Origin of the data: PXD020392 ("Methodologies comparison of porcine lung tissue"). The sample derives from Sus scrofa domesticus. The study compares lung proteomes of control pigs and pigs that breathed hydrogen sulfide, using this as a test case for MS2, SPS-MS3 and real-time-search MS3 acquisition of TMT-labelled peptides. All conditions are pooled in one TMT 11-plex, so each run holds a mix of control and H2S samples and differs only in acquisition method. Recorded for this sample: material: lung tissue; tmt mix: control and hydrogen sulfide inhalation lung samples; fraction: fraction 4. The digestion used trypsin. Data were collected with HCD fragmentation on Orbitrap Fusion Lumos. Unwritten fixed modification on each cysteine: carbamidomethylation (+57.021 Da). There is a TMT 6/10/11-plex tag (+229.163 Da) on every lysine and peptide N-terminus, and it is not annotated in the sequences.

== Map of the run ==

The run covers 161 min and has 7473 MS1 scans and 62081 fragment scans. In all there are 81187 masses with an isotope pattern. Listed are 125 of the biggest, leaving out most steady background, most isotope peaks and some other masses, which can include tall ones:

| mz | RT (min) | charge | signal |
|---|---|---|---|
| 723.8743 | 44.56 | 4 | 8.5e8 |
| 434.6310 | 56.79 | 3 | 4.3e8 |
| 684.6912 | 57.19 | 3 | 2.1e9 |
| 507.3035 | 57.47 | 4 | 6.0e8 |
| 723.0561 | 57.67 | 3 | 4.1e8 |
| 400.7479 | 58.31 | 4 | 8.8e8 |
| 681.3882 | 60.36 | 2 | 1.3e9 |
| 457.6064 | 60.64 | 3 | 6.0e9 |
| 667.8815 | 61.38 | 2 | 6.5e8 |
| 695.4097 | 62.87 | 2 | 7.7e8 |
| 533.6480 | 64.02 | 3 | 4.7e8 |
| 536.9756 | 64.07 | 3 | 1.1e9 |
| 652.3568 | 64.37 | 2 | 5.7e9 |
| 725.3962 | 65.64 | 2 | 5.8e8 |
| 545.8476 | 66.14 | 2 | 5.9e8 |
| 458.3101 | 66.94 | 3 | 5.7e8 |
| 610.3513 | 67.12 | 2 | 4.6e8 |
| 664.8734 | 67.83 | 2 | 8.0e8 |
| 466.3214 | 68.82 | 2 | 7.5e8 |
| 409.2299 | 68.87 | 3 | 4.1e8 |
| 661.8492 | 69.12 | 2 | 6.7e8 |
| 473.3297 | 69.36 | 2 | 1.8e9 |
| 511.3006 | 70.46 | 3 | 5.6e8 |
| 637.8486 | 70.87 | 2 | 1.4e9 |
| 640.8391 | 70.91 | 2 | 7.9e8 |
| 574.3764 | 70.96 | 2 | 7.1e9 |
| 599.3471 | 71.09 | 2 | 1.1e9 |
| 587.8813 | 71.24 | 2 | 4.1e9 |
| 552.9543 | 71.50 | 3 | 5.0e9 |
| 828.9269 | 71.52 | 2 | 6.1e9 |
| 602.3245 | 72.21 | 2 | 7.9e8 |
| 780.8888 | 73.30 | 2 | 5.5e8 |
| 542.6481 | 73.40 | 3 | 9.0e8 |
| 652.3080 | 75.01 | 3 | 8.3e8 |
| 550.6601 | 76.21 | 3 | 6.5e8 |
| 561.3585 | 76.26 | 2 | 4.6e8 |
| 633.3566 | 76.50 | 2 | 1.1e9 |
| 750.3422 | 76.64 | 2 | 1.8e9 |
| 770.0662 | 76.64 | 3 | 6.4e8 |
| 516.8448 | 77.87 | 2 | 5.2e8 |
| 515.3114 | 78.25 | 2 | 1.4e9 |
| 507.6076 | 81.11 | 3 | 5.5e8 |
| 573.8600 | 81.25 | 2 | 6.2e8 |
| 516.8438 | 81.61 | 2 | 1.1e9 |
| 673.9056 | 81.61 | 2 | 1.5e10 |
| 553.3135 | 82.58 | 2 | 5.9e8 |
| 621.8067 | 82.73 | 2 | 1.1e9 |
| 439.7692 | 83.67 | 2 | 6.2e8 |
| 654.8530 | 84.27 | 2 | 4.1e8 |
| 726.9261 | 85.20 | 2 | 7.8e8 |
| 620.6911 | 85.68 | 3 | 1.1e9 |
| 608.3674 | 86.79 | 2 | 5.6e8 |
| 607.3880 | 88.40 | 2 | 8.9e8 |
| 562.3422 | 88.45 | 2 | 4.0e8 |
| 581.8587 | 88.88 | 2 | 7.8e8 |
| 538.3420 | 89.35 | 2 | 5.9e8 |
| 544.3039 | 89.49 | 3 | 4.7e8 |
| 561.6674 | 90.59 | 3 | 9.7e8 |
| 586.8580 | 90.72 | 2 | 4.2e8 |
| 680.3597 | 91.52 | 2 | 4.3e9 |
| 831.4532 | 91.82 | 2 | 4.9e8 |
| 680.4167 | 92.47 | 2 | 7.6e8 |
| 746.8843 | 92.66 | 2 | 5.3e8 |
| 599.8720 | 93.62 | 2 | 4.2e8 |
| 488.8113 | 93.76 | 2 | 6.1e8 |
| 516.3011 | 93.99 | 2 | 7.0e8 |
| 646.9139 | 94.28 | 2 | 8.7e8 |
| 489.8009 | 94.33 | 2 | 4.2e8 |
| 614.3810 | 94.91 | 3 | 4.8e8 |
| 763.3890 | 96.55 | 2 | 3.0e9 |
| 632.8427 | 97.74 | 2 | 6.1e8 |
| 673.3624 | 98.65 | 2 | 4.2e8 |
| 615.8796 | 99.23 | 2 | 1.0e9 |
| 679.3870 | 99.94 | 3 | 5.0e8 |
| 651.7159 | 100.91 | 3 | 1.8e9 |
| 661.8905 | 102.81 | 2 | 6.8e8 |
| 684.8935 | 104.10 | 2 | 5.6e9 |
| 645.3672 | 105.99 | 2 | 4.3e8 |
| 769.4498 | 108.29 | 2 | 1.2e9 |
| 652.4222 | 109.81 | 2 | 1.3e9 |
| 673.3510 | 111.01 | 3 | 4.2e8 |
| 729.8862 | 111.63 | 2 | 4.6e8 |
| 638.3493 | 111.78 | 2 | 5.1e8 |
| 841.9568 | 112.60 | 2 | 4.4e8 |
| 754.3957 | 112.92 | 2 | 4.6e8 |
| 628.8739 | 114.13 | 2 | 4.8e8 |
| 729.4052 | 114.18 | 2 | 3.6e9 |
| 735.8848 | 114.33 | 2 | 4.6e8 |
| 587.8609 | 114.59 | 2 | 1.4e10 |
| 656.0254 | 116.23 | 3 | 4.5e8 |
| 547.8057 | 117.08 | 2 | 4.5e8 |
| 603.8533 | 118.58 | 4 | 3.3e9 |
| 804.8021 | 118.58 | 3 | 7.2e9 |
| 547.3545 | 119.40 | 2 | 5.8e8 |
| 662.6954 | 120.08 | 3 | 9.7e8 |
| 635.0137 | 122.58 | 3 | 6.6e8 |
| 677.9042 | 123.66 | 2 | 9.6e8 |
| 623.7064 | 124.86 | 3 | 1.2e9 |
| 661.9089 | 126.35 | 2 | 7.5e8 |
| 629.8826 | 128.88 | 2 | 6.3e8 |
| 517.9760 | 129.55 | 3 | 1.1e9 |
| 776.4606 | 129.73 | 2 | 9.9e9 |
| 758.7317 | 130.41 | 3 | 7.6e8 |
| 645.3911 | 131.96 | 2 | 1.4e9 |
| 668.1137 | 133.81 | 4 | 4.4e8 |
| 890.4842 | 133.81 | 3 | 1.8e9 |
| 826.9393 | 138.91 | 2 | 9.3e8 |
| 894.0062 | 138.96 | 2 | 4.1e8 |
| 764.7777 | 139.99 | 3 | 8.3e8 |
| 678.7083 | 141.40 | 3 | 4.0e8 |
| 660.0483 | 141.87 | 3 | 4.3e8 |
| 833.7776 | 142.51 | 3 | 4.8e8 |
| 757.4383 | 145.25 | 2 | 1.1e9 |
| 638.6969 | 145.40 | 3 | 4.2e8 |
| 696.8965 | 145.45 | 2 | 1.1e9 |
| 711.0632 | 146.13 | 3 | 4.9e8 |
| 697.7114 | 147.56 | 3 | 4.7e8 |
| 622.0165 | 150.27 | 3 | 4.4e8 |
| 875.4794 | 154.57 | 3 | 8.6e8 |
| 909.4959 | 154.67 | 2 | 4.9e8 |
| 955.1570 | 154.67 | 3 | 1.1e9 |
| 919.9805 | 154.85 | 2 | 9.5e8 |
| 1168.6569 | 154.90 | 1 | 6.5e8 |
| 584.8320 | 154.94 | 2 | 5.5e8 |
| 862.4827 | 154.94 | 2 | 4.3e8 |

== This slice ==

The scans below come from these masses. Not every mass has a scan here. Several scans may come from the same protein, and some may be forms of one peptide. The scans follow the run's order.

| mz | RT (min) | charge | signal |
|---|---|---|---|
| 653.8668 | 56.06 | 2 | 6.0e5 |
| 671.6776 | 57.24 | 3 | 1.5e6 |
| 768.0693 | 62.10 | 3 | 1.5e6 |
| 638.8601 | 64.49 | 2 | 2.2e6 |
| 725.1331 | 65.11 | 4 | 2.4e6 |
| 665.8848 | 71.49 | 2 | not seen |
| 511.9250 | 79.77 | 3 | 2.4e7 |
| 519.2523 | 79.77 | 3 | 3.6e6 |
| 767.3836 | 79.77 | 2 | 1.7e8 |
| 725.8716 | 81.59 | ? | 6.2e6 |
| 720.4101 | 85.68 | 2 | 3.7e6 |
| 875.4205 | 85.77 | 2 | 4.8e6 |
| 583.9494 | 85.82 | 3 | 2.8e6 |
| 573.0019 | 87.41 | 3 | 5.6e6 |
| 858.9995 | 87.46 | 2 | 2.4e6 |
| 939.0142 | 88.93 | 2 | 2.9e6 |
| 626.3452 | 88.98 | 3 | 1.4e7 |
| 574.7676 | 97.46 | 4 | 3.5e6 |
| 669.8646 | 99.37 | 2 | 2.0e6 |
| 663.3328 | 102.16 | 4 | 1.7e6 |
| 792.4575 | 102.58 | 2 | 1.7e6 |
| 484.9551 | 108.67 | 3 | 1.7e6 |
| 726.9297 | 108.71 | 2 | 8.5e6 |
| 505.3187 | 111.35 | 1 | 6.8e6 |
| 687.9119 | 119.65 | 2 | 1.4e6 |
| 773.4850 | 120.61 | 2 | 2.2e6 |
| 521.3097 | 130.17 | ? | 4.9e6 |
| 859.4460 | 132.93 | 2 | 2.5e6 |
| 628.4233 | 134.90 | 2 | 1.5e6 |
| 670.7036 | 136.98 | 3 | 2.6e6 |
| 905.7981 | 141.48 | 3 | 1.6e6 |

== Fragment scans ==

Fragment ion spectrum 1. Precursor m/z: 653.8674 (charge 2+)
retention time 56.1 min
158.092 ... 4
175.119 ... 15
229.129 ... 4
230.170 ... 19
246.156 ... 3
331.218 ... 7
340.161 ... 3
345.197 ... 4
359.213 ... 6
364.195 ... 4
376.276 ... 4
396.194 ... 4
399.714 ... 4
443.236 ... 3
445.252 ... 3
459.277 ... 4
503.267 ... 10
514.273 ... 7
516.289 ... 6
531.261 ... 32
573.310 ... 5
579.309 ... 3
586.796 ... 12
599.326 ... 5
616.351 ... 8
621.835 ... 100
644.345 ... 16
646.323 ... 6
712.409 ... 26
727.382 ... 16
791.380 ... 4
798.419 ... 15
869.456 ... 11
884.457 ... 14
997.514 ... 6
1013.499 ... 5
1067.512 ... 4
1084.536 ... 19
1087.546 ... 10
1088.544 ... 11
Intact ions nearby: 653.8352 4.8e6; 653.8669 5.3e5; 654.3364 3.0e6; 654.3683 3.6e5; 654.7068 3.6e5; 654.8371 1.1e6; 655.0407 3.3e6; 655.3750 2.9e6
Peak labels: 230.17 intact tag; 345.20 b1; 376.28 y1; 573.31 b3
Best candidate: DVEGTAEK
Estimated confidence: 65%
Alternatives: LDDATEGK, 5%
Protein: Crystallin beta-gamma domain containing 3 (CRYBG3, A0A8D1A1Y1), if the peptide is right
Likely co-fragmented peptide: EGDLM(+15.99)AAQAR/2 at m/z 653.84, with 175.12 y1; 246.16 y2; 445.25 y4; 516.29 y5; 531.26 b3; 644.35 b4; 791.38 b5

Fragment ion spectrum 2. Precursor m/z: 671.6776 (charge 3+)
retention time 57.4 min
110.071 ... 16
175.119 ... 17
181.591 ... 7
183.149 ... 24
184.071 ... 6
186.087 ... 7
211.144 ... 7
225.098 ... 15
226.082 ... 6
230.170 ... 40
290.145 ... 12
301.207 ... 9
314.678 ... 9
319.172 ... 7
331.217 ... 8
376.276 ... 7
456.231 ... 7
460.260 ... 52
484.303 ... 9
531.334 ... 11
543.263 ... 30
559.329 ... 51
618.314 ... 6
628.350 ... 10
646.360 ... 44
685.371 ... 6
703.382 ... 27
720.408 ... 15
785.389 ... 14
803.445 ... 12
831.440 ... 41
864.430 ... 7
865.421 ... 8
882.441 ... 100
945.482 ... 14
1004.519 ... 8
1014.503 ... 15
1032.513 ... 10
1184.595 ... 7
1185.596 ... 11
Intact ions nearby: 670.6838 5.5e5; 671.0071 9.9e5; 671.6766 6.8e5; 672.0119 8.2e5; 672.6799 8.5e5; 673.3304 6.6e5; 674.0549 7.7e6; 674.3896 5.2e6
Peak labels: 110.07 immonium H; 175.12 y1; 183.15 internal-PI-CO; 186.09 internal-GQ; 211.14 internal-PI; 225.10 internal-SH; 230.17 intact tag; 319.17 y3; 331.22 b1; 456.23 y4; 460.26 b2; 531.33 a3; 543.26 y5; 559.33 b3; 628.35 b4-H2O; 646.36 b4; 685.37 b5-H2O; 703.38 b5; 785.39 y7; 803.45 a6; 831.44 b6; 864.43 y8-H2O; 865.42 y8-NH3; 882.44 y8; 945.48 b7; 1004.52 a8; 1014.50 b8-H2O; 1032.51 b8
Best candidate: TEVSGQNSVPIESHSGR
Estimated confidence: 99%
Alternatives: none close
Protein: Crystallin beta-gamma domain containing 3 (CRYBG3, A0A8D1A1Y1)

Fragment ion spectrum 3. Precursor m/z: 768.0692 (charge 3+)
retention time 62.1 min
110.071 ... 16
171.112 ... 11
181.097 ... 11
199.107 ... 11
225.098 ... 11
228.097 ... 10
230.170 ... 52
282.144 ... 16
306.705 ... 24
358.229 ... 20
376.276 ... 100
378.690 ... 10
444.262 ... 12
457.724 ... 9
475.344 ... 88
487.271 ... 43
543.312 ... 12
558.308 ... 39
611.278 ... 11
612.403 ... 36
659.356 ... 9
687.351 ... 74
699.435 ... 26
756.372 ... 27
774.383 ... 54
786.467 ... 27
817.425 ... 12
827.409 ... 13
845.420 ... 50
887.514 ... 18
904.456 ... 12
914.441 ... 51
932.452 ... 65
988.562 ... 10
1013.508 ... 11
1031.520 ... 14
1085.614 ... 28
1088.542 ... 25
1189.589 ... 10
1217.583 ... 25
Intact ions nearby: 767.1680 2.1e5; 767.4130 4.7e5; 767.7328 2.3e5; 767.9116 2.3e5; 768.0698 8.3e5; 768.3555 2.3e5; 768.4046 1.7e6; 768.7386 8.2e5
Peak labels: 110.07 immonium H; 171.11 internal-PT-CO; 181.10 internal-PT-H2O; 199.11 internal-PT; 225.10 internal-SH; 230.17 intact tag; 306.71 y3 2+; 358.23 b1; 376.28 y1; 444.26 y6 2+; 475.34 y2; 487.27 b2; 543.31 y8 2+; 558.31 b3; 611.28 internal-PTTSSH; 612.40 y3; 659.36 a4; 687.35 b4; 699.44 y4; 756.37 b5-H2O; 774.38 b5; 786.47 y5; 817.43 a6; 827.41 b6-H2O; 845.42 b6; 887.51 y6; 904.46 a7; 932.45 b7; 988.56 y7; 1013.51 b8-H2O; 1031.52 b8; 1085.61 y8; 1088.54 b9; 1189.59 a10; 1217.58 b10
Best candidate: QEAESASVGEPTTSSHVK
Estimated confidence: 99%
Alternatives: none close
Protein: Crystallin beta-gamma domain containing 3 (CRYBG3, A0A8D1A1Y1)

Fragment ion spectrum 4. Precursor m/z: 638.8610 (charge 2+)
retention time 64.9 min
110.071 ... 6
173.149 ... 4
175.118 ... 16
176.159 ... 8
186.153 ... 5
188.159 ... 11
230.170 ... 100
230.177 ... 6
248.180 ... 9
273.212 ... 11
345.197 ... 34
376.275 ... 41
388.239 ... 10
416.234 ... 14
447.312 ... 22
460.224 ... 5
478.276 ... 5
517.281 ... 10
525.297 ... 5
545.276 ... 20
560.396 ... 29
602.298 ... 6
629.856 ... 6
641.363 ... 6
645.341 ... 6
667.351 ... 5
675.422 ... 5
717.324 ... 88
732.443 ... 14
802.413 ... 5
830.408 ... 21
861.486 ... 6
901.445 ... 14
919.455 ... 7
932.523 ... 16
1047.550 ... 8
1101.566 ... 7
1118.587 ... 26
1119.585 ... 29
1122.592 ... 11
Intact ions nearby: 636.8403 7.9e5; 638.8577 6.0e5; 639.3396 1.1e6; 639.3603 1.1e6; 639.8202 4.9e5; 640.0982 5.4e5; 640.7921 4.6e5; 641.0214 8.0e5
Peak labels: 230.17 intact tag; 345.20 b1; 376.28 y1; 388.24 a2; 416.23 b2; 447.31 y2; 517.28 a3; 545.28 b3; 560.40 y3; 602.30 b4; 629.86 parent-H2O 2+; 675.42 y4; 717.32 b5; 732.44 y5; 802.41 a6; 830.41 b6; 861.49 y6; 901.45 b7; 932.52 y7
Best candidate: DAEGDIAK
Estimated confidence: 99%
Alternatives: none close
Protein: Crystallin beta-gamma domain containing 3 (CRYBG3, A0A8D1A1Y1)

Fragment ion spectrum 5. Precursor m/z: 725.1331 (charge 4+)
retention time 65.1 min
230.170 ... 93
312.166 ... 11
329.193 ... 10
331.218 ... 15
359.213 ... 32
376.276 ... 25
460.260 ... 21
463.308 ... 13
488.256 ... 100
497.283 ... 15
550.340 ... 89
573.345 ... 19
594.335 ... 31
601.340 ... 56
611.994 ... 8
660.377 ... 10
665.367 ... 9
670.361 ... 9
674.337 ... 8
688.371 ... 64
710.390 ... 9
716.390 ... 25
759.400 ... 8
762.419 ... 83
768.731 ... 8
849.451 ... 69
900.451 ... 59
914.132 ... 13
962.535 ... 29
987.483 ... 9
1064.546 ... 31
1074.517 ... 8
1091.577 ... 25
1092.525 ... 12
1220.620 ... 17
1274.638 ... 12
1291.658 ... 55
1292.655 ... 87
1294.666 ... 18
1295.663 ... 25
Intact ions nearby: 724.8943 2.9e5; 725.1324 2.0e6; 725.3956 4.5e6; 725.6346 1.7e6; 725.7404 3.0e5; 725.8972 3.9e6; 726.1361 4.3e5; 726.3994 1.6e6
Peak labels: 230.17 intact tag; 312.17 y3-NH3; 329.19 y3; 497.28 y5; 594.34 y6; 611.99 b9 3+; 674.34 b7 2+; 768.73 b14 3+; 1064.55 y11
Best candidate: DKEEEEEEKPGTSQPPAPGR
Estimated confidence: 90%
Alternatives: none close
Protein: Crystallin beta-gamma domain containing 3 (CRYBG3, A0A8D1A1Y1)
Likely co-fragmented peptide: EEISPDSSK/2 at m/z 725.40, with 376.28 y1; 463.31 y2; 488.26 b2; 550.34 y3; 601.34 b3; 665.37 y4; 688.37 b4; 762.42 y5; 849.45 y6; 900.45 b6; 962.54 y7; 987.48 b7; 1074.52 b8; 1091.58 y8

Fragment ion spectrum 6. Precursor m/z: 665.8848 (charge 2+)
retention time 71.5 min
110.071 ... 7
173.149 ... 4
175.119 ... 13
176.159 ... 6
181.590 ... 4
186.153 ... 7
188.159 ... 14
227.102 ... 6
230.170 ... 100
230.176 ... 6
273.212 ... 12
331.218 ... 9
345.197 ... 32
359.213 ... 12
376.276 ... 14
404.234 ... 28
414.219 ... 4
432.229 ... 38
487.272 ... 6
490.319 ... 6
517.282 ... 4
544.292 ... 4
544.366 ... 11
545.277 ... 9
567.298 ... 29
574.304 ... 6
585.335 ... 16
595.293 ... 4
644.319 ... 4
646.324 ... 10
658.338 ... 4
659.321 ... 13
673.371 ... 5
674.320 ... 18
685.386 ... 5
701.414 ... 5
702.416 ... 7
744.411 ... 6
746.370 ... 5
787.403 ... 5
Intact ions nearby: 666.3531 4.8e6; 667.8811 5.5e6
Peak labels: 230.17 intact tag; 331.22 a1; 359.21 b1; 376.28 y1; 517.28 a3; 544.37 y3; 545.28 b3; 646.32 a4; 674.32 b4; 787.40 b5
Best candidate: EGEEIPAK
Estimated confidence: 60%
Alternatives: none close
Protein: Crystallin beta-gamma domain containing 3 (CRYBG3, A0A8D1A1Y1), if the peptide is right

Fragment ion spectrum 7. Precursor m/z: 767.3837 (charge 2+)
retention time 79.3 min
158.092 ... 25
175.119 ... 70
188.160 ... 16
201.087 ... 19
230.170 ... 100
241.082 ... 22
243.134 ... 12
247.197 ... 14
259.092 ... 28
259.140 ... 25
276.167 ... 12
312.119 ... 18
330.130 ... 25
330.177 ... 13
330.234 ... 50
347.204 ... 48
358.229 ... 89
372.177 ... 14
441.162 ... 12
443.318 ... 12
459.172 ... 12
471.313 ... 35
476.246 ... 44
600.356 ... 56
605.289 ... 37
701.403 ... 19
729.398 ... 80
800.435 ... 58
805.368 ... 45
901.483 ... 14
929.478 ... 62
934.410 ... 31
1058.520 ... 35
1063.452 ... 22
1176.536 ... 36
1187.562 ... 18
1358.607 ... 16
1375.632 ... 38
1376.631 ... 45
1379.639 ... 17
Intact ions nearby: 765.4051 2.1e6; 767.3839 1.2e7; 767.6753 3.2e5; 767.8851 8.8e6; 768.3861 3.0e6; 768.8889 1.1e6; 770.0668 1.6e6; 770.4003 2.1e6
Peak labels: 158.09 y1-NH3; 175.12 y1; 201.09 internal-EA; 230.17 intact tag; 241.08 internal-EE-H2O; 243.13 internal-LE; 259.09 internal-EE; 259.14 y2-NH3; 276.17 y2; 312.12 internal-EEA-H2O; 330.13 internal-EEA; 330.18 y3-NH3; 330.23 a1; 347.20 y3; 358.23 b1; 372.18 internal-LEE; 443.32 a2; 459.17 internal-EEAE; 471.31 b2; 476.25 y4; 600.36 b3; 605.29 y5; 701.40 a4; 729.40 b4; 800.44 b5; 805.37 y7; 901.48 a6; 929.48 b6; 934.41 y8; 1058.52 b7; 1063.45 y9; 1176.54 y10; 1187.56 b8
Best candidate: QLEEAEEEATR
Estimated confidence: 99%
Alternatives: none close
Protein: Myosin-10 (A0A480HB69)

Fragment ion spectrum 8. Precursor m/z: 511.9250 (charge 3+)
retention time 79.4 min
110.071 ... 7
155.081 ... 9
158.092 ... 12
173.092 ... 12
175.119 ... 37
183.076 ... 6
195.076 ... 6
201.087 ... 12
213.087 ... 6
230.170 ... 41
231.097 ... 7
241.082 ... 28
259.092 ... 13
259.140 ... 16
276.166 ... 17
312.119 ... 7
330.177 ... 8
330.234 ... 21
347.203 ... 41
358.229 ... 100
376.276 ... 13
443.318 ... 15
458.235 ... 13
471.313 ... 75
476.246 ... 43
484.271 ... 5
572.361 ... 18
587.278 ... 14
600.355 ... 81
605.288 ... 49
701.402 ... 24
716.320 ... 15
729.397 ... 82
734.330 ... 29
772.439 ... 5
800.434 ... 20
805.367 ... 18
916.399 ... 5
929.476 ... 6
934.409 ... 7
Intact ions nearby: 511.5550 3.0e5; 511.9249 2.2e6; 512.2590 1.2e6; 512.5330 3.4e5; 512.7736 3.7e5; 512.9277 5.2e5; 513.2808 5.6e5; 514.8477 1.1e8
The same neutral mass as scan 7, in a different charge state and at about the same time. Shared peaks include scan 7's b6, y1, y2, y3, y4, y5, y7 and y8.
Peak labels: 155.08 internal-AT-H2O; 158.09 y1-NH3; 173.09 internal-AT; 175.12 y1; 183.08 internal-EA-H2O; 201.09 internal-EA; 230.17 intact tag; 231.10 internal-EE-CO; 241.08 internal-EE-H2O; 259.09 internal-EE; 259.14 y2-NH3; 276.17 y2; 330.18 y3-NH3; 330.23 a1; 347.20 y3; 358.23 b1; 443.32 a2; 458.24 y4-H2O; 471.31 b2; 476.25 y4; 572.36 a3; 587.28 y5-H2O; 600.36 b3; 605.29 y5; 701.40 a4; 716.32 y6-H2O; 729.40 b4; 734.33 y6; 772.44 a5; 800.43 b5; 805.37 y7; 916.40 y8-H2O; 929.48 b6; 934.41 y8
Best candidate: QLEEAEEEATR
Estimated confidence: 99%
Alternatives: none close
Protein: Myosin-10 (A0A480HB69)

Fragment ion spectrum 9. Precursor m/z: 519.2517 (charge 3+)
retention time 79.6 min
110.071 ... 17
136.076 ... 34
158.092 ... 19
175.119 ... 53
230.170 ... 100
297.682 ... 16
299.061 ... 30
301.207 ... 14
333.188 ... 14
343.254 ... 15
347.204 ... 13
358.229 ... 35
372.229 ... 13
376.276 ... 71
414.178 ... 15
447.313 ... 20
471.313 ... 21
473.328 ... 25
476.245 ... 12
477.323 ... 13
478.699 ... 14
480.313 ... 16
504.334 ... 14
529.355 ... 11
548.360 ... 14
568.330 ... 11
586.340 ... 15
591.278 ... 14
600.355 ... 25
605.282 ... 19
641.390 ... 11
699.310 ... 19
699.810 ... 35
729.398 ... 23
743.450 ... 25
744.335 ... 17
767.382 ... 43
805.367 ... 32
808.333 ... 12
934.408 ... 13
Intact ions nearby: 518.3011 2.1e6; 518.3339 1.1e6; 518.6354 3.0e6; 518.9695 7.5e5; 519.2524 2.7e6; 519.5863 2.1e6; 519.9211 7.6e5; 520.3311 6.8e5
Peak labels: no assignments
Best candidate: none found

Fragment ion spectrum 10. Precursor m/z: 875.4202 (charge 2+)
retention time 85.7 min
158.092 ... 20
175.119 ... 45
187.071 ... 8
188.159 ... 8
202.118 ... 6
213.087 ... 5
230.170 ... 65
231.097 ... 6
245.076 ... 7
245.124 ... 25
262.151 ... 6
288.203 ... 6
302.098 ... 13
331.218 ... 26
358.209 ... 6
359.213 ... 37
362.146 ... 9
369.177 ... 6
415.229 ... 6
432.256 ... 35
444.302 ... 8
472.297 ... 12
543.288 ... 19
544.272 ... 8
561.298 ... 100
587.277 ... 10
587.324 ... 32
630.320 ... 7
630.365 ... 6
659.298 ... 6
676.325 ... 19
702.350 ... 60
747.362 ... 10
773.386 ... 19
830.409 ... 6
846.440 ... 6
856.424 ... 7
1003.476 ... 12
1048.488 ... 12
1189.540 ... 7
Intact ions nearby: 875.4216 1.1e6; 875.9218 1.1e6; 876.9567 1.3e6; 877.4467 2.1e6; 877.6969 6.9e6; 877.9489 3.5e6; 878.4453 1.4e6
Peak labels: 158.09 y1-NH3; 175.12 y1; 187.07 internal-DA; 213.09 internal-TE-H2O; 230.17 intact tag; 231.10 internal-TE; 245.08 internal-N(+0.98)E; 245.12 y2-NH3; 262.15 y2; 302.10 internal-DDA; 331.22 a1; 358.21 y3-NH3; 359.21 b1; 415.23 y4-NH3; 432.26 y4; 444.30 a2; 472.30 b2; 543.29 y5-H2O; 544.27 y5-NH3; 561.30 y5; 587.32 b3; 659.30 y6-NH3; 676.33 y6; 702.35 b4; 747.36 y7; 773.39 b5; 856.42 b6-H2O; 1003.48 b7; 1048.49 y10; 1189.54 b9
Best candidate: ELDDATEAN(+0.98)EGLSR
Estimated confidence: 99%
Alternatives: none close
Protein: Myosin-10 (A0A480HB69)

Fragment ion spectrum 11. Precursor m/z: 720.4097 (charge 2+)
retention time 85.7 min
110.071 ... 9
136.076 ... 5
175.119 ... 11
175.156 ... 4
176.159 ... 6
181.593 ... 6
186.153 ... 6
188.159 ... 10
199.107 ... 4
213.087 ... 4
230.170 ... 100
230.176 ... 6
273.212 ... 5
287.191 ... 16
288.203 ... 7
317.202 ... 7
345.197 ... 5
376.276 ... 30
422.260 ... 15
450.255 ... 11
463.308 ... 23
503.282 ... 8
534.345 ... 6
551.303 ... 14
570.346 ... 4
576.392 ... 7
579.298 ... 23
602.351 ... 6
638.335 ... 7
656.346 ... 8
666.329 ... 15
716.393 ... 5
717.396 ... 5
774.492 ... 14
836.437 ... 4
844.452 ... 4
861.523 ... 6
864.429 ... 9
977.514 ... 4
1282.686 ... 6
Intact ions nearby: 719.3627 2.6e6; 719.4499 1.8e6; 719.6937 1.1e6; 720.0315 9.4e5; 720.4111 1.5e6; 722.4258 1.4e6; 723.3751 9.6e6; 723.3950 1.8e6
Peak labels: 136.08 immonium Y; 199.11 internal-PT; 230.17 intact tag; 287.19 b1; 376.28 y1; 422.26 a2; 450.26 b2; 463.31 y2; 551.30 a3; 576.39 y3; 579.30 b3; 638.34 a4; 666.33 b4; 774.49 y5; 836.44 a6; 861.52 y6; 864.43 b6; 977.51 b7
Best candidate: GYESPTLSK
Estimated confidence: 99%
Alternatives: none close
Protein: Crystallin beta-gamma domain containing 3 (CRYBG3, A0A8D1A1Y1)
Likely co-fragmented peptide: SWVNQM(+15.99)ESQTGEASK/3 at m/z 719.36, with 503.28 b2; 534.35 y3; 602.35 b3; 716.39 b4; 844.45 b5

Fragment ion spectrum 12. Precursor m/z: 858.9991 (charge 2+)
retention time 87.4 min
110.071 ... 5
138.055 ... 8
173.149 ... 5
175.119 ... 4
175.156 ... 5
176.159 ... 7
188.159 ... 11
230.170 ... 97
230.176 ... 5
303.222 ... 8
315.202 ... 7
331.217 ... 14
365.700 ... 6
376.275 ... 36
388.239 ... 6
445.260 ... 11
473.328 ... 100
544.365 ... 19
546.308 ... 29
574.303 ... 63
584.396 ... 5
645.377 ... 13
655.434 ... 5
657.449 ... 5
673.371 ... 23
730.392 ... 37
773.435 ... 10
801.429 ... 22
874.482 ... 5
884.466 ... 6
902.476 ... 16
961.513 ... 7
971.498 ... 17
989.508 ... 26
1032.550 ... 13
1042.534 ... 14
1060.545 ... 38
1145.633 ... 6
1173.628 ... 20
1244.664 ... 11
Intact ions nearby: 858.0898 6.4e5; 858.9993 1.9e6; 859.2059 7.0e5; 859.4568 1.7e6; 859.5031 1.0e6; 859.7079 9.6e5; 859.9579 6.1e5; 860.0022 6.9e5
Peak labels: 230.17 intact tag; 303.22 a1; 331.22 b1; 376.28 y1; 388.24 b2; 445.26 b3; 473.33 y2; 544.37 y3; 546.31 a4; 574.30 b4; 645.38 a5; 657.45 y4; 673.37 b5; 730.39 b6; 773.44 a7; 801.43 b7; 874.48 a8; 884.47 b8-H2O; 902.48 b8; 961.51 a9; 971.50 b9-H2O; 989.51 b9; 1032.55 a10; 1042.53 b10-H2O; 1060.55 b10; 1145.63 a11; 1173.63 b11; 1244.66 b12
Best candidate: TGGEVGATSALAPK
Estimated confidence: 99%
Alternatives: none close
Protein: Large ribosomal subunit protein uL11 (RPL12, A0A0B8RZ72)

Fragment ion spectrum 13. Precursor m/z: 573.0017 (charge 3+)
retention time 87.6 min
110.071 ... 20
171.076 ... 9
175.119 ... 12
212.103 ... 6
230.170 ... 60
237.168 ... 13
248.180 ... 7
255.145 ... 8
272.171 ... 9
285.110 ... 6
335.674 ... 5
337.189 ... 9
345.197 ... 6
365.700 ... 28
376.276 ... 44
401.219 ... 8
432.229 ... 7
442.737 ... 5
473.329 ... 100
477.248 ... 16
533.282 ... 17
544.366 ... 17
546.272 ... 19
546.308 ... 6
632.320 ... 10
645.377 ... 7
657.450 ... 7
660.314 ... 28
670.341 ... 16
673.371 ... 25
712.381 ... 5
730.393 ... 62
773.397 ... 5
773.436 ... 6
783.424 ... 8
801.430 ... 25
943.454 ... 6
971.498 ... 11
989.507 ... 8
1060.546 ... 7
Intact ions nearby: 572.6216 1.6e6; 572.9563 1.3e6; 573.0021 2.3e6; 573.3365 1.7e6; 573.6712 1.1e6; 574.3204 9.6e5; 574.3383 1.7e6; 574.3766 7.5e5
Same neutral mass as scan 12, at another charge and at about the same time. Shared peaks include that scan's b6, b7, b9, b10, y1, y2, y3 and y4.
Peak labels: 230.17 intact tag; 237.17 y2 2+; 376.28 y1; 473.33 y2; 544.37 y3; 645.38 a5; 657.45 y4; 673.37 b5; 712.38 b6-H2O; 730.39 b6; 773.44 a7; 783.42 b7-H2O; 801.43 b7; 971.50 b9-H2O; 989.51 b9; 1060.55 b10
Best candidate: TGGEVGATSALAPK
Estimated confidence: 99%
Alternatives: none close
Protein: Large ribosomal subunit protein uL11 (RPL12, A0A0B8RZ72)

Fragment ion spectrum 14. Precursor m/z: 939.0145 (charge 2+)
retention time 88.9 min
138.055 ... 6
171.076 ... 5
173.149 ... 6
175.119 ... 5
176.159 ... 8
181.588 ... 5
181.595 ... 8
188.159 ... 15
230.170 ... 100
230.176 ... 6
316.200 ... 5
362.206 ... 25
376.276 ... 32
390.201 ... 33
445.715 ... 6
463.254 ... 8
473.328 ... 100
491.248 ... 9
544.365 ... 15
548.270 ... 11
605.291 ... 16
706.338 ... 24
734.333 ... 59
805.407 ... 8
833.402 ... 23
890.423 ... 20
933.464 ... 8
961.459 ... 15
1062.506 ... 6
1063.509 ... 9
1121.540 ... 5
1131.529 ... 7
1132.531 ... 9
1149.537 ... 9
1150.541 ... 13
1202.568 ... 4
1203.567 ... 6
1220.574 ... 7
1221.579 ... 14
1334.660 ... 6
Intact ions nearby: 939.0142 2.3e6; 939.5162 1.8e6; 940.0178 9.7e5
Compared with scan 12, the neutral mass is about 160.03 Da heavier. The peaks in common include that scan's y1, y2 and y3. Moved by the same mass: scan 12's b1 to 491.25 (b2 here), b2 to 548.27 (b3 here), b3 to 605.29 (b4 here), b4 to 734.33 (b5 here), b5 to 833.40 (b6 here).
Peak labels: 230.17 intact tag; 362.21 a1; 376.28 y1; 390.20 b1; 463.25 a2; 473.33 y2; 491.25 b2; 544.37 y3; 548.27 b3; 605.29 b4; 706.34 a5; 734.33 b5; 805.41 a6; 833.40 b6; 890.42 b7; 933.46 a8; 961.46 b8; 1062.51 b9; 1121.54 a10; 1131.53 b10-H2O; 1132.53 b10-H2O isotope; 1149.54 b10; 1150.54 b10 isotope; 1202.57 b11-H2O; 1203.57 b11-H2O isotope; 1220.57 b11
Best candidate: CTGGEVGATSALAPK
Estimated confidence: 99%
Alternatives: none close
Protein: Large ribosomal subunit protein uL11 (RPL12, A0A0B8RZ72)

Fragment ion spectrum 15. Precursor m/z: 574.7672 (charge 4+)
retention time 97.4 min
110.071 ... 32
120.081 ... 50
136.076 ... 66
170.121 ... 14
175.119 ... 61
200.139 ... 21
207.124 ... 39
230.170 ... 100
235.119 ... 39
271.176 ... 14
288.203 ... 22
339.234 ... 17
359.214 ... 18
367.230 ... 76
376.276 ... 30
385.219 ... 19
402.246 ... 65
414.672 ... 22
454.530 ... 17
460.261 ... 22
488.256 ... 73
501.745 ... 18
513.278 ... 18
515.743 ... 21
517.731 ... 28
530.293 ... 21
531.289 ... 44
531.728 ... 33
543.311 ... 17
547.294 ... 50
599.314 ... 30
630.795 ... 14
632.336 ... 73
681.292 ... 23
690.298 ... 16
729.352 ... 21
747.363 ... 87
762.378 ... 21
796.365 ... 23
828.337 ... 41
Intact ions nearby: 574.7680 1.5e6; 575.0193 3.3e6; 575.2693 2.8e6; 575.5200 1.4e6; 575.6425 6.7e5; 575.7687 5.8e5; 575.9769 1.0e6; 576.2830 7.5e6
Peak labels: no assignments
Best candidate: not identified

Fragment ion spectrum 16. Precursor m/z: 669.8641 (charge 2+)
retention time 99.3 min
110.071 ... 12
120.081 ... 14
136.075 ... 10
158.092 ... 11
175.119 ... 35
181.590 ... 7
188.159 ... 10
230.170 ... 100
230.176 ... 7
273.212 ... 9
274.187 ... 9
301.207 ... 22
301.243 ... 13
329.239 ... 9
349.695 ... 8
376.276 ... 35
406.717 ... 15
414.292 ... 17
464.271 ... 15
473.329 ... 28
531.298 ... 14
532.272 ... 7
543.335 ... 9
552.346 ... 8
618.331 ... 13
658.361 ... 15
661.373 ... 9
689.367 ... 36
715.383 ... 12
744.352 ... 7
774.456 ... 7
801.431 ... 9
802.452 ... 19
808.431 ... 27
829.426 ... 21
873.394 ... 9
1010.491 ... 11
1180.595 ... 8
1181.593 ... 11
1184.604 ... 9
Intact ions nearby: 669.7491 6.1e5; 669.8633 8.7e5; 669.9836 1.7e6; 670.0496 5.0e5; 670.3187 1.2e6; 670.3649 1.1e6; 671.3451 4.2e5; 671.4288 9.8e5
Peak labels: 120.08 immonium F; 158.09 y1-NH3; 175.12 y1; 230.17 intact tag; 301.24 a1; 329.24 b1; 531.30 b3; 618.33 b4; 661.37 a5; 689.37 b5; 774.46 a6; 802.45 b6; 808.43 y7; 1010.49 y9
Best candidate: VSDSALFNTR
Estimated confidence: 99%
Alternatives: none close
Protein: Phospholipase A2 (PLA2G4A, A0A8D1KED7)

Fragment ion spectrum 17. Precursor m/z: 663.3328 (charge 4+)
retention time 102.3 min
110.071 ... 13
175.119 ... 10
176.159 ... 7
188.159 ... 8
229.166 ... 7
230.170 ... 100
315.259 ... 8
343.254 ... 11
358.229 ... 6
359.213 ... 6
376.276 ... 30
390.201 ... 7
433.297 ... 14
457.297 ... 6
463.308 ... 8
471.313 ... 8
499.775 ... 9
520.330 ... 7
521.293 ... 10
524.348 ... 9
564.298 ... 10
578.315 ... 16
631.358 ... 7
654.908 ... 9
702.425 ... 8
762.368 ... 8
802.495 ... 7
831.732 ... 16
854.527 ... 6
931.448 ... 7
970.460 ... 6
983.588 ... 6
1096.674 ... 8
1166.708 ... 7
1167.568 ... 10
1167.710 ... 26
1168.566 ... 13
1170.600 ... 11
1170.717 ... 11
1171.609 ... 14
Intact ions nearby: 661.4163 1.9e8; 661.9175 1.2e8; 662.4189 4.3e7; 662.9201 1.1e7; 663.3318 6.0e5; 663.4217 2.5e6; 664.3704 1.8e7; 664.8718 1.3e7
Peak labels: 110.07 immonium H; 230.17 intact tag; 376.28 y1; 433.30 y2; 520.33 y3; 564.30 y9 2+; 762.37 b11 2+
Best candidate: HAEQERDELADEIANSASGK plus a sodium ion in place of a proton (+21.982 Da), site not determined
Estimated confidence: 40%
Alternatives: none close
Protein: Myosin-10 (A0A480HB69), if the peptide is right

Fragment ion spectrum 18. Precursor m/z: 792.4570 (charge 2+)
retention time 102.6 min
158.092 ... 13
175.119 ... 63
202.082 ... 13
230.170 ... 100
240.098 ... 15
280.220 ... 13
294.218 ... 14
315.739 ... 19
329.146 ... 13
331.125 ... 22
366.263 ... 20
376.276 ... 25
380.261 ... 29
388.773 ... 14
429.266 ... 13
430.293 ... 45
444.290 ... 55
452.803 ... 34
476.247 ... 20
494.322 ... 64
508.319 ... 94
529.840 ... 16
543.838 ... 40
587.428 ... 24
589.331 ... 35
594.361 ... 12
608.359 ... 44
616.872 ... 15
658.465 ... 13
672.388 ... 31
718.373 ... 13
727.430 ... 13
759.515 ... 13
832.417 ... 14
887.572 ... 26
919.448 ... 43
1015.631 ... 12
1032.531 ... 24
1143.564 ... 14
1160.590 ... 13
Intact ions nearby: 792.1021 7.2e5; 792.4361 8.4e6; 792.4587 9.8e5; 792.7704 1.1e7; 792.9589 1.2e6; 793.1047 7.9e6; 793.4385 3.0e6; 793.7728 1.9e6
Peak labels: 158.09 y1-NH3; 175.12 y1; 230.17 intact tag; 429.27 b2; 727.43 b6
Best candidate: AQALGGLQEAQLR
Estimated confidence: 60%
Alternatives: VRGQGGQGQGRVR, 10%
Protein: Adhesion G protein-coupled receptor A2 (ADGRA2, A0A8D0ZMQ1), if the peptide is right
Likely co-fragmented peptide: KATQQAEQLSNELATER/3 at m/z 792.44, with 476.25 y4; 589.33 y5; 658.47 b2; 718.37 y6; 759.52 b3; 832.42 y7; 887.57 b4; 919.45 y8; 1015.63 b5; 1032.53 y9; 1160.59 y10

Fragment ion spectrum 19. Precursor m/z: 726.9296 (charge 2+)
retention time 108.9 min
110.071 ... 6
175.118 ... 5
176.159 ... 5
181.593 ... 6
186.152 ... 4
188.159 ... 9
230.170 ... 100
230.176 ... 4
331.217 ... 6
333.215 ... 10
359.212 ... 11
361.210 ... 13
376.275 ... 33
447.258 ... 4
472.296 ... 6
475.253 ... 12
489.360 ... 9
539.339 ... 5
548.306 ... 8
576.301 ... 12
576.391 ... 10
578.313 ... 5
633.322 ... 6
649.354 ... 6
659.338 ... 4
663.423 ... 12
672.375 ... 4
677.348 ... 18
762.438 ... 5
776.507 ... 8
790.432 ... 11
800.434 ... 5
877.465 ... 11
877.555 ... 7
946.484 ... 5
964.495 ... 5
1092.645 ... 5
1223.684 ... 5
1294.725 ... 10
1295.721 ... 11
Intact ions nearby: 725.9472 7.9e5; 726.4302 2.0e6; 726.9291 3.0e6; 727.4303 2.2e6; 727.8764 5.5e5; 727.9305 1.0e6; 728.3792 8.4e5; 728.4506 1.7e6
Peak labels: 230.17 intact tag; 333.22 a1; 361.21 b1; 376.28 y1; 447.26 a2; 475.25 b2; 489.36 y2; 548.31 a3; 576.30 b3; 576.39 y3; 649.35 a4; 659.34 b4-H2O; 663.42 y4; 677.35 b4; 762.44 a5; 776.51 y5; 790.43 b5; 877.47 b6; 877.56 y6; 946.48 b7-H2O; 964.50 b7; 1092.65 y8
Best candidate: MNTTLSSLK
Estimated confidence: 99%
Alternatives: none close
Protein: Phospholipase A2 (PLA2G4A, A0A8D1KED7)

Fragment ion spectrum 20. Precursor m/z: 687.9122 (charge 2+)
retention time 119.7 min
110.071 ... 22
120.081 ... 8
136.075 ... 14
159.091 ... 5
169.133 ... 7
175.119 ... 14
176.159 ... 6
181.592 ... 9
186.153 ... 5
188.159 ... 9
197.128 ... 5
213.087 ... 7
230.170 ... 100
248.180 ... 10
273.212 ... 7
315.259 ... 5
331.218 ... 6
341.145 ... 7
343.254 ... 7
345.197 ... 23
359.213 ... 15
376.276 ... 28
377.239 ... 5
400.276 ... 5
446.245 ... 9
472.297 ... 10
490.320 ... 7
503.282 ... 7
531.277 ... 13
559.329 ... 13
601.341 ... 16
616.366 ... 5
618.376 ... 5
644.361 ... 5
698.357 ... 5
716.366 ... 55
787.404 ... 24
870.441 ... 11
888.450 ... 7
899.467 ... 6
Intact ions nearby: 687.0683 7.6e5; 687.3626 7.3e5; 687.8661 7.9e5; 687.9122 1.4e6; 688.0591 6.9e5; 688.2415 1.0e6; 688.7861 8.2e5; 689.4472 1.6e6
Peak labels: 159.09 immonium W; 230.17 intact tag; 345.20 b1; 376.28 y1; 490.32 y2; 503.28 a2; 531.28 b2; 616.37 a3; 618.38 y3; 644.36 b3
Best candidate: DWILQNK
Estimated confidence: 85%
Alternatives: none close
Protein: Crystallin beta-gamma domain containing 3 (CRYBG3, A0A8D1A1Y1)

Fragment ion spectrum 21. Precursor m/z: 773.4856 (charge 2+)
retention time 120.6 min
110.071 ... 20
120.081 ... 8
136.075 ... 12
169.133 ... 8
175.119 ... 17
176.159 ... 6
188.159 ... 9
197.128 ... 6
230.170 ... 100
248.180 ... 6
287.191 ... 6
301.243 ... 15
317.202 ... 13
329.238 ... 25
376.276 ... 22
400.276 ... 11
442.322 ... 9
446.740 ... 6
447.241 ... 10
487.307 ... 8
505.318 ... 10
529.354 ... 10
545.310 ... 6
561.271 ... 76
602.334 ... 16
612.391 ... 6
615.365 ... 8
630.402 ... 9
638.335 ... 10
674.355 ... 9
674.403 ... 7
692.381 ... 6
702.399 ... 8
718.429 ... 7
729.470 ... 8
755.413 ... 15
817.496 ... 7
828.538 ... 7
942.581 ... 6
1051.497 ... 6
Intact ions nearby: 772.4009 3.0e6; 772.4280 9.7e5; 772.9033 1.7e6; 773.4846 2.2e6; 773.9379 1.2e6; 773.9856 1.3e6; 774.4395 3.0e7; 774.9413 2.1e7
Peak labels: 230.17 intact tag; 301.24 a1; 329.24 b1; 376.28 y1; 442.32 b2; 487.31 y2-H2O; 505.32 y2; 529.35 b3; 612.39 b4-H2O; 630.40 b4; 718.43 y4; 729.47 b5; 817.50 y5; 828.54 b6; 942.58 b7
Best candidate: VLSTVVNVEK
Estimated confidence: 99%
Alternatives: none close
Protein: Crystallin beta-gamma domain containing 3 (CRYBG3, A0A8D1A1Y1)

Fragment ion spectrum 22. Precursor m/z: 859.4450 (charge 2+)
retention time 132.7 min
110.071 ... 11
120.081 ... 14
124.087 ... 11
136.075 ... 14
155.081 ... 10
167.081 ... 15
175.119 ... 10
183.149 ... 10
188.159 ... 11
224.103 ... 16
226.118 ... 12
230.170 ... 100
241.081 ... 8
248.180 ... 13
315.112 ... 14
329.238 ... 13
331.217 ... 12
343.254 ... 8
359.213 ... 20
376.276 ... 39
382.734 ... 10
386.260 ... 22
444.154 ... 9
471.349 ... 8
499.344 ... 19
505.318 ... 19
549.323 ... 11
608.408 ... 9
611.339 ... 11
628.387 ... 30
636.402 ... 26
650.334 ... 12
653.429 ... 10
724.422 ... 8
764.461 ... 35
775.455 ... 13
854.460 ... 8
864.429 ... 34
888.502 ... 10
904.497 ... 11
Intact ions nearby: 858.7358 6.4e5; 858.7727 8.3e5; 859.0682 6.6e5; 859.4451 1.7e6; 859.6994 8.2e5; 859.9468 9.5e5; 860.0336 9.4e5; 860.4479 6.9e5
Peak labels: 120.08 immonium F; 136.08 immonium Y; 230.17 intact tag; 331.22 a1; 359.21 b1; 376.28 y1; 505.32 y2; 650.33 b4; 854.46 y4; 864.43 b6
Best candidate: EFGSVDYWEK
Estimated confidence: 99%
Alternatives: none close
Protein: eEF1A lysine and N-terminal methyltransferase (METTL13, A0A8D1FY99)

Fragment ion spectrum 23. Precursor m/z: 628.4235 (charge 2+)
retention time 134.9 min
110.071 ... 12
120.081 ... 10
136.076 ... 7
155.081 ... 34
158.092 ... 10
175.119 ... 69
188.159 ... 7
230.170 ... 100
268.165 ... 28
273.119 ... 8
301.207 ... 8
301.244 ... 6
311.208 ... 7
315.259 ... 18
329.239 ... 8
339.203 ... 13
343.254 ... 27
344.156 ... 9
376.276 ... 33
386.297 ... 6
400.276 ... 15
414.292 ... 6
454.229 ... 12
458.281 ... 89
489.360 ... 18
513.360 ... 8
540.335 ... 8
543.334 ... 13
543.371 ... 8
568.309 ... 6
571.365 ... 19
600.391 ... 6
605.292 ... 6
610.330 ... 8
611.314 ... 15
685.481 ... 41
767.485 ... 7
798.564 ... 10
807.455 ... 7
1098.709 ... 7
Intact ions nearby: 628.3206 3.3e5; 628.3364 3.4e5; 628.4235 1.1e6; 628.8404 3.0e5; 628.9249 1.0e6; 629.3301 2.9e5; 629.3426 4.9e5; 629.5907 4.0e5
Peak labels: 230.17 intact tag; 315.26 a1; 343.25 b1; 376.28 y1; 458.28 b2; 489.36 y2; 543.37 a3; 571.37 b3; 685.48 y4; 767.49 b5; 798.56 y5
Best candidate: LDIPVLK
Estimated confidence: 99%
Alternatives: none close
Protein: Crystallin beta-gamma domain containing 3 (CRYBG3, A0A8D1A1Y1)

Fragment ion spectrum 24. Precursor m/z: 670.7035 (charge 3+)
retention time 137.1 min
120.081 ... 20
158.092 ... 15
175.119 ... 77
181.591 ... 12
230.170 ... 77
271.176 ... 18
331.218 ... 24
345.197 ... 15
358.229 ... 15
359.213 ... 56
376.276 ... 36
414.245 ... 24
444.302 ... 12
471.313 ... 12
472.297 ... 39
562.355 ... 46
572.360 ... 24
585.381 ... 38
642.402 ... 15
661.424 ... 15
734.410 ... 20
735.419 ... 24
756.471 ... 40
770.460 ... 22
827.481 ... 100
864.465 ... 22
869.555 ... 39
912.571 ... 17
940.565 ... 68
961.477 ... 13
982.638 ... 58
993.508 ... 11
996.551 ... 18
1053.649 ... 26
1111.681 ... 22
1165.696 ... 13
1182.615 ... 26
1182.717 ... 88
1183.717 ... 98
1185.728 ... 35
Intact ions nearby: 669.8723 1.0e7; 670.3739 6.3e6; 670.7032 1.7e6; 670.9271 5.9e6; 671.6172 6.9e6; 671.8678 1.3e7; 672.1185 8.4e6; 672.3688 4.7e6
Peak labels: 230.17 intact tag; 331.22 y3 2+; 358.23 b1; 376.28 y1; 471.31 b2; 562.36 y2; 572.36 b3; 661.42 y3; 735.42 b4; 864.47 b5; 993.51 b6
Best candidate: QLTYEEQDLVWK
Estimated confidence: 99%
Alternatives: none close
Protein: Phosphatidylinositol 3-kinase catalytic subunit type 3 (PIK3C3, Q5D891)
Likely co-fragmented peptide: ELLGQGLLLR/2 at m/z 670.93, with 175.12 y1; 472.30 b2; 585.38 b3; 642.40 b4; 756.47 y7; 770.46 b5; 827.48 b6; 869.56 y8; 940.57 b7; 982.64 y9; 1053.65 b8

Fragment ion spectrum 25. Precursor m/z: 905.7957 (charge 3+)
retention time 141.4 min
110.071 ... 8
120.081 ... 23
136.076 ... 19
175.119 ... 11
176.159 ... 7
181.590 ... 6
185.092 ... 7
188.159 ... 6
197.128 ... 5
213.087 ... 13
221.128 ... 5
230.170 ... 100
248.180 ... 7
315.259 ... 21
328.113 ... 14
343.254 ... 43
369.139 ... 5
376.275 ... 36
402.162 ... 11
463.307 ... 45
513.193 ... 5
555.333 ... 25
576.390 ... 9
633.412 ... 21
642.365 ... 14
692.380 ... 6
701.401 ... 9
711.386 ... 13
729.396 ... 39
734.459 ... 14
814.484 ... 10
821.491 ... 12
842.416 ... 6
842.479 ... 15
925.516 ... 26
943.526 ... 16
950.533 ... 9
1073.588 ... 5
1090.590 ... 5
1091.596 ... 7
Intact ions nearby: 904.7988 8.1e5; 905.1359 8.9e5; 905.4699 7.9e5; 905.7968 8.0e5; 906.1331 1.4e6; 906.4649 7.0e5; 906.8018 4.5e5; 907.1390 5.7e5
Peak labels: 120.08 immonium F; 136.08 immonium Y; 185.09 internal-PD-CO; 213.09 internal-PD; 230.17 intact tag; 315.26 a1; 328.11 internal-PDD; 343.25 b1; 376.28 y1; 402.16 internal-GQES; 463.31 y2; 513.19 internal-PDDGQ; 555.33 b3; 576.39 y3; 633.41 y4; 642.37 b4; 701.40 a5; 711.39 b5-H2O; 729.40 b5; 734.46 y5; 814.48 a6; 821.49 y6; 842.48 b6; 925.52 b7-H2O; 943.53 b7; 950.53 y7; 1090.59 b8
Best candidate: LPDSSITFYPDDGQESTGISK
Estimated confidence: 99%
Alternatives: none close
Protein: Crystallin beta-gamma domain containing 3 (CRYBG3, A0A8D1A1Y1)

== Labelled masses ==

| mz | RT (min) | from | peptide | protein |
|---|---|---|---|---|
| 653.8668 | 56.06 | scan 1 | DVEGTAEK (uncertain) | CRYBG3, if the peptide is right |
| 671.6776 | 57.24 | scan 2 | TEVSGQNSVPIESHSGR | CRYBG3 |
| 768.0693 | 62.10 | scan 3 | QEAESASVGEPTTSSHVK | CRYBG3 |
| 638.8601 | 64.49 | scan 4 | DAEGDIAK | CRYBG3 |
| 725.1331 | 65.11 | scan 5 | DKEEEEEEKPGTSQPPAPGR | CRYBG3 |
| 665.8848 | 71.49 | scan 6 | EGEEIPAK (uncertain) | CRYBG3, if the peptide is right |
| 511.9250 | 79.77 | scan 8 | QLEEAEEEATR | Myosin-10 (A0A480HB69) |
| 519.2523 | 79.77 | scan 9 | unknown | - |
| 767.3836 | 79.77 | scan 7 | QLEEAEEEATR | Myosin-10 (A0A480HB69) |
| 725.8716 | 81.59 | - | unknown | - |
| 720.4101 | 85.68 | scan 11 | GYESPTLSK | CRYBG3 |
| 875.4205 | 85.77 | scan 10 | ELDDATEAN(+0.98)EGLSR | Myosin-10 (A0A480HB69) |
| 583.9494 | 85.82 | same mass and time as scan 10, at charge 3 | ELDDATEAN(+0.98)EGLSR | Myosin-10 (A0A480HB69) |
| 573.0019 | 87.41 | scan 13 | TGGEVGATSALAPK | RPL12 |
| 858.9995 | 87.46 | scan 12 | TGGEVGATSALAPK | RPL12 |
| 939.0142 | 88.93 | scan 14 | CTGGEVGATSALAPK | RPL12 |
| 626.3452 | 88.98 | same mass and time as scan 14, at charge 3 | CTGGEVGATSALAPK | RPL12 |
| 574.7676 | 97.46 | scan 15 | unknown | - |
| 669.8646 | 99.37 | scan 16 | VSDSALFNTR | PLA2G4A |
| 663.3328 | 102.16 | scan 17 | HAEQERDELADEIANSASGK + a sodium ion in place of a proton (+21.982 Da) (site open) (only a guess) | Myosin-10 (A0A480HB69), if the peptide is right |
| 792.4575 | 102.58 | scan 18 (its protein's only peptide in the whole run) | AQALGGLQEAQLR (uncertain) | ADGRA2, if the peptide is right (rests on one peptide) |
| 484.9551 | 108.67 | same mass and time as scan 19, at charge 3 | MNTTLSSLK | PLA2G4A |
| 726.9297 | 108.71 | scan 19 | MNTTLSSLK | PLA2G4A |
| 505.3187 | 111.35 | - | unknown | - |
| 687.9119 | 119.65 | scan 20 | DWILQNK | CRYBG3 |
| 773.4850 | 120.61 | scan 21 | VLSTVVNVEK | CRYBG3 |
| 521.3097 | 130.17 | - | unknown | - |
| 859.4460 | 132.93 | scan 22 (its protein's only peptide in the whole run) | EFGSVDYWEK | METTL13 (rests on one peptide) |
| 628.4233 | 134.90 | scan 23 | LDIPVLK | CRYBG3 |
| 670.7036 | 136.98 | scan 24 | QLTYEEQDLVWK | PIK3C3 |
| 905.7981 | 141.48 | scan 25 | LPDSSITFYPDDGQESTGISK | CRYBG3 |

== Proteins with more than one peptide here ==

- Scans 2, 3, 4, 5, 11, 20, 21, 23 and 25: 9 peptides of Crystallin beta-gamma domain containing 3 (CRYBG3, A0A8D1A1Y1). These scans cover residues 27-46, 527-544, 665-671, 815-831, 1647-1654, 1838-1847, 1908-1916, 2154-2174 and 2341-2347 of its 2951 residues. Scans 1 and 6 may belong here too.
- Scans 7, 8 and 10: 2 peptides of Myosin-10 (A0A480HB69). These scans cover residues 1878-1888 and 1899-1912 of its 2044 residues. Scan 17 may belong here too.
- Scans 12, 13 and 14: 2 peptides of Large ribosomal subunit protein uL11 (RPL12, A0A0B8RZ72). These scans cover residues 17-31 of its 165 residues.
- Scans 16 and 19: 2 peptides of Phospholipase A2 (PLA2G4A, A0A8D1KED7). These scans cover residues 308-316 and 473-482 of its 760 residues.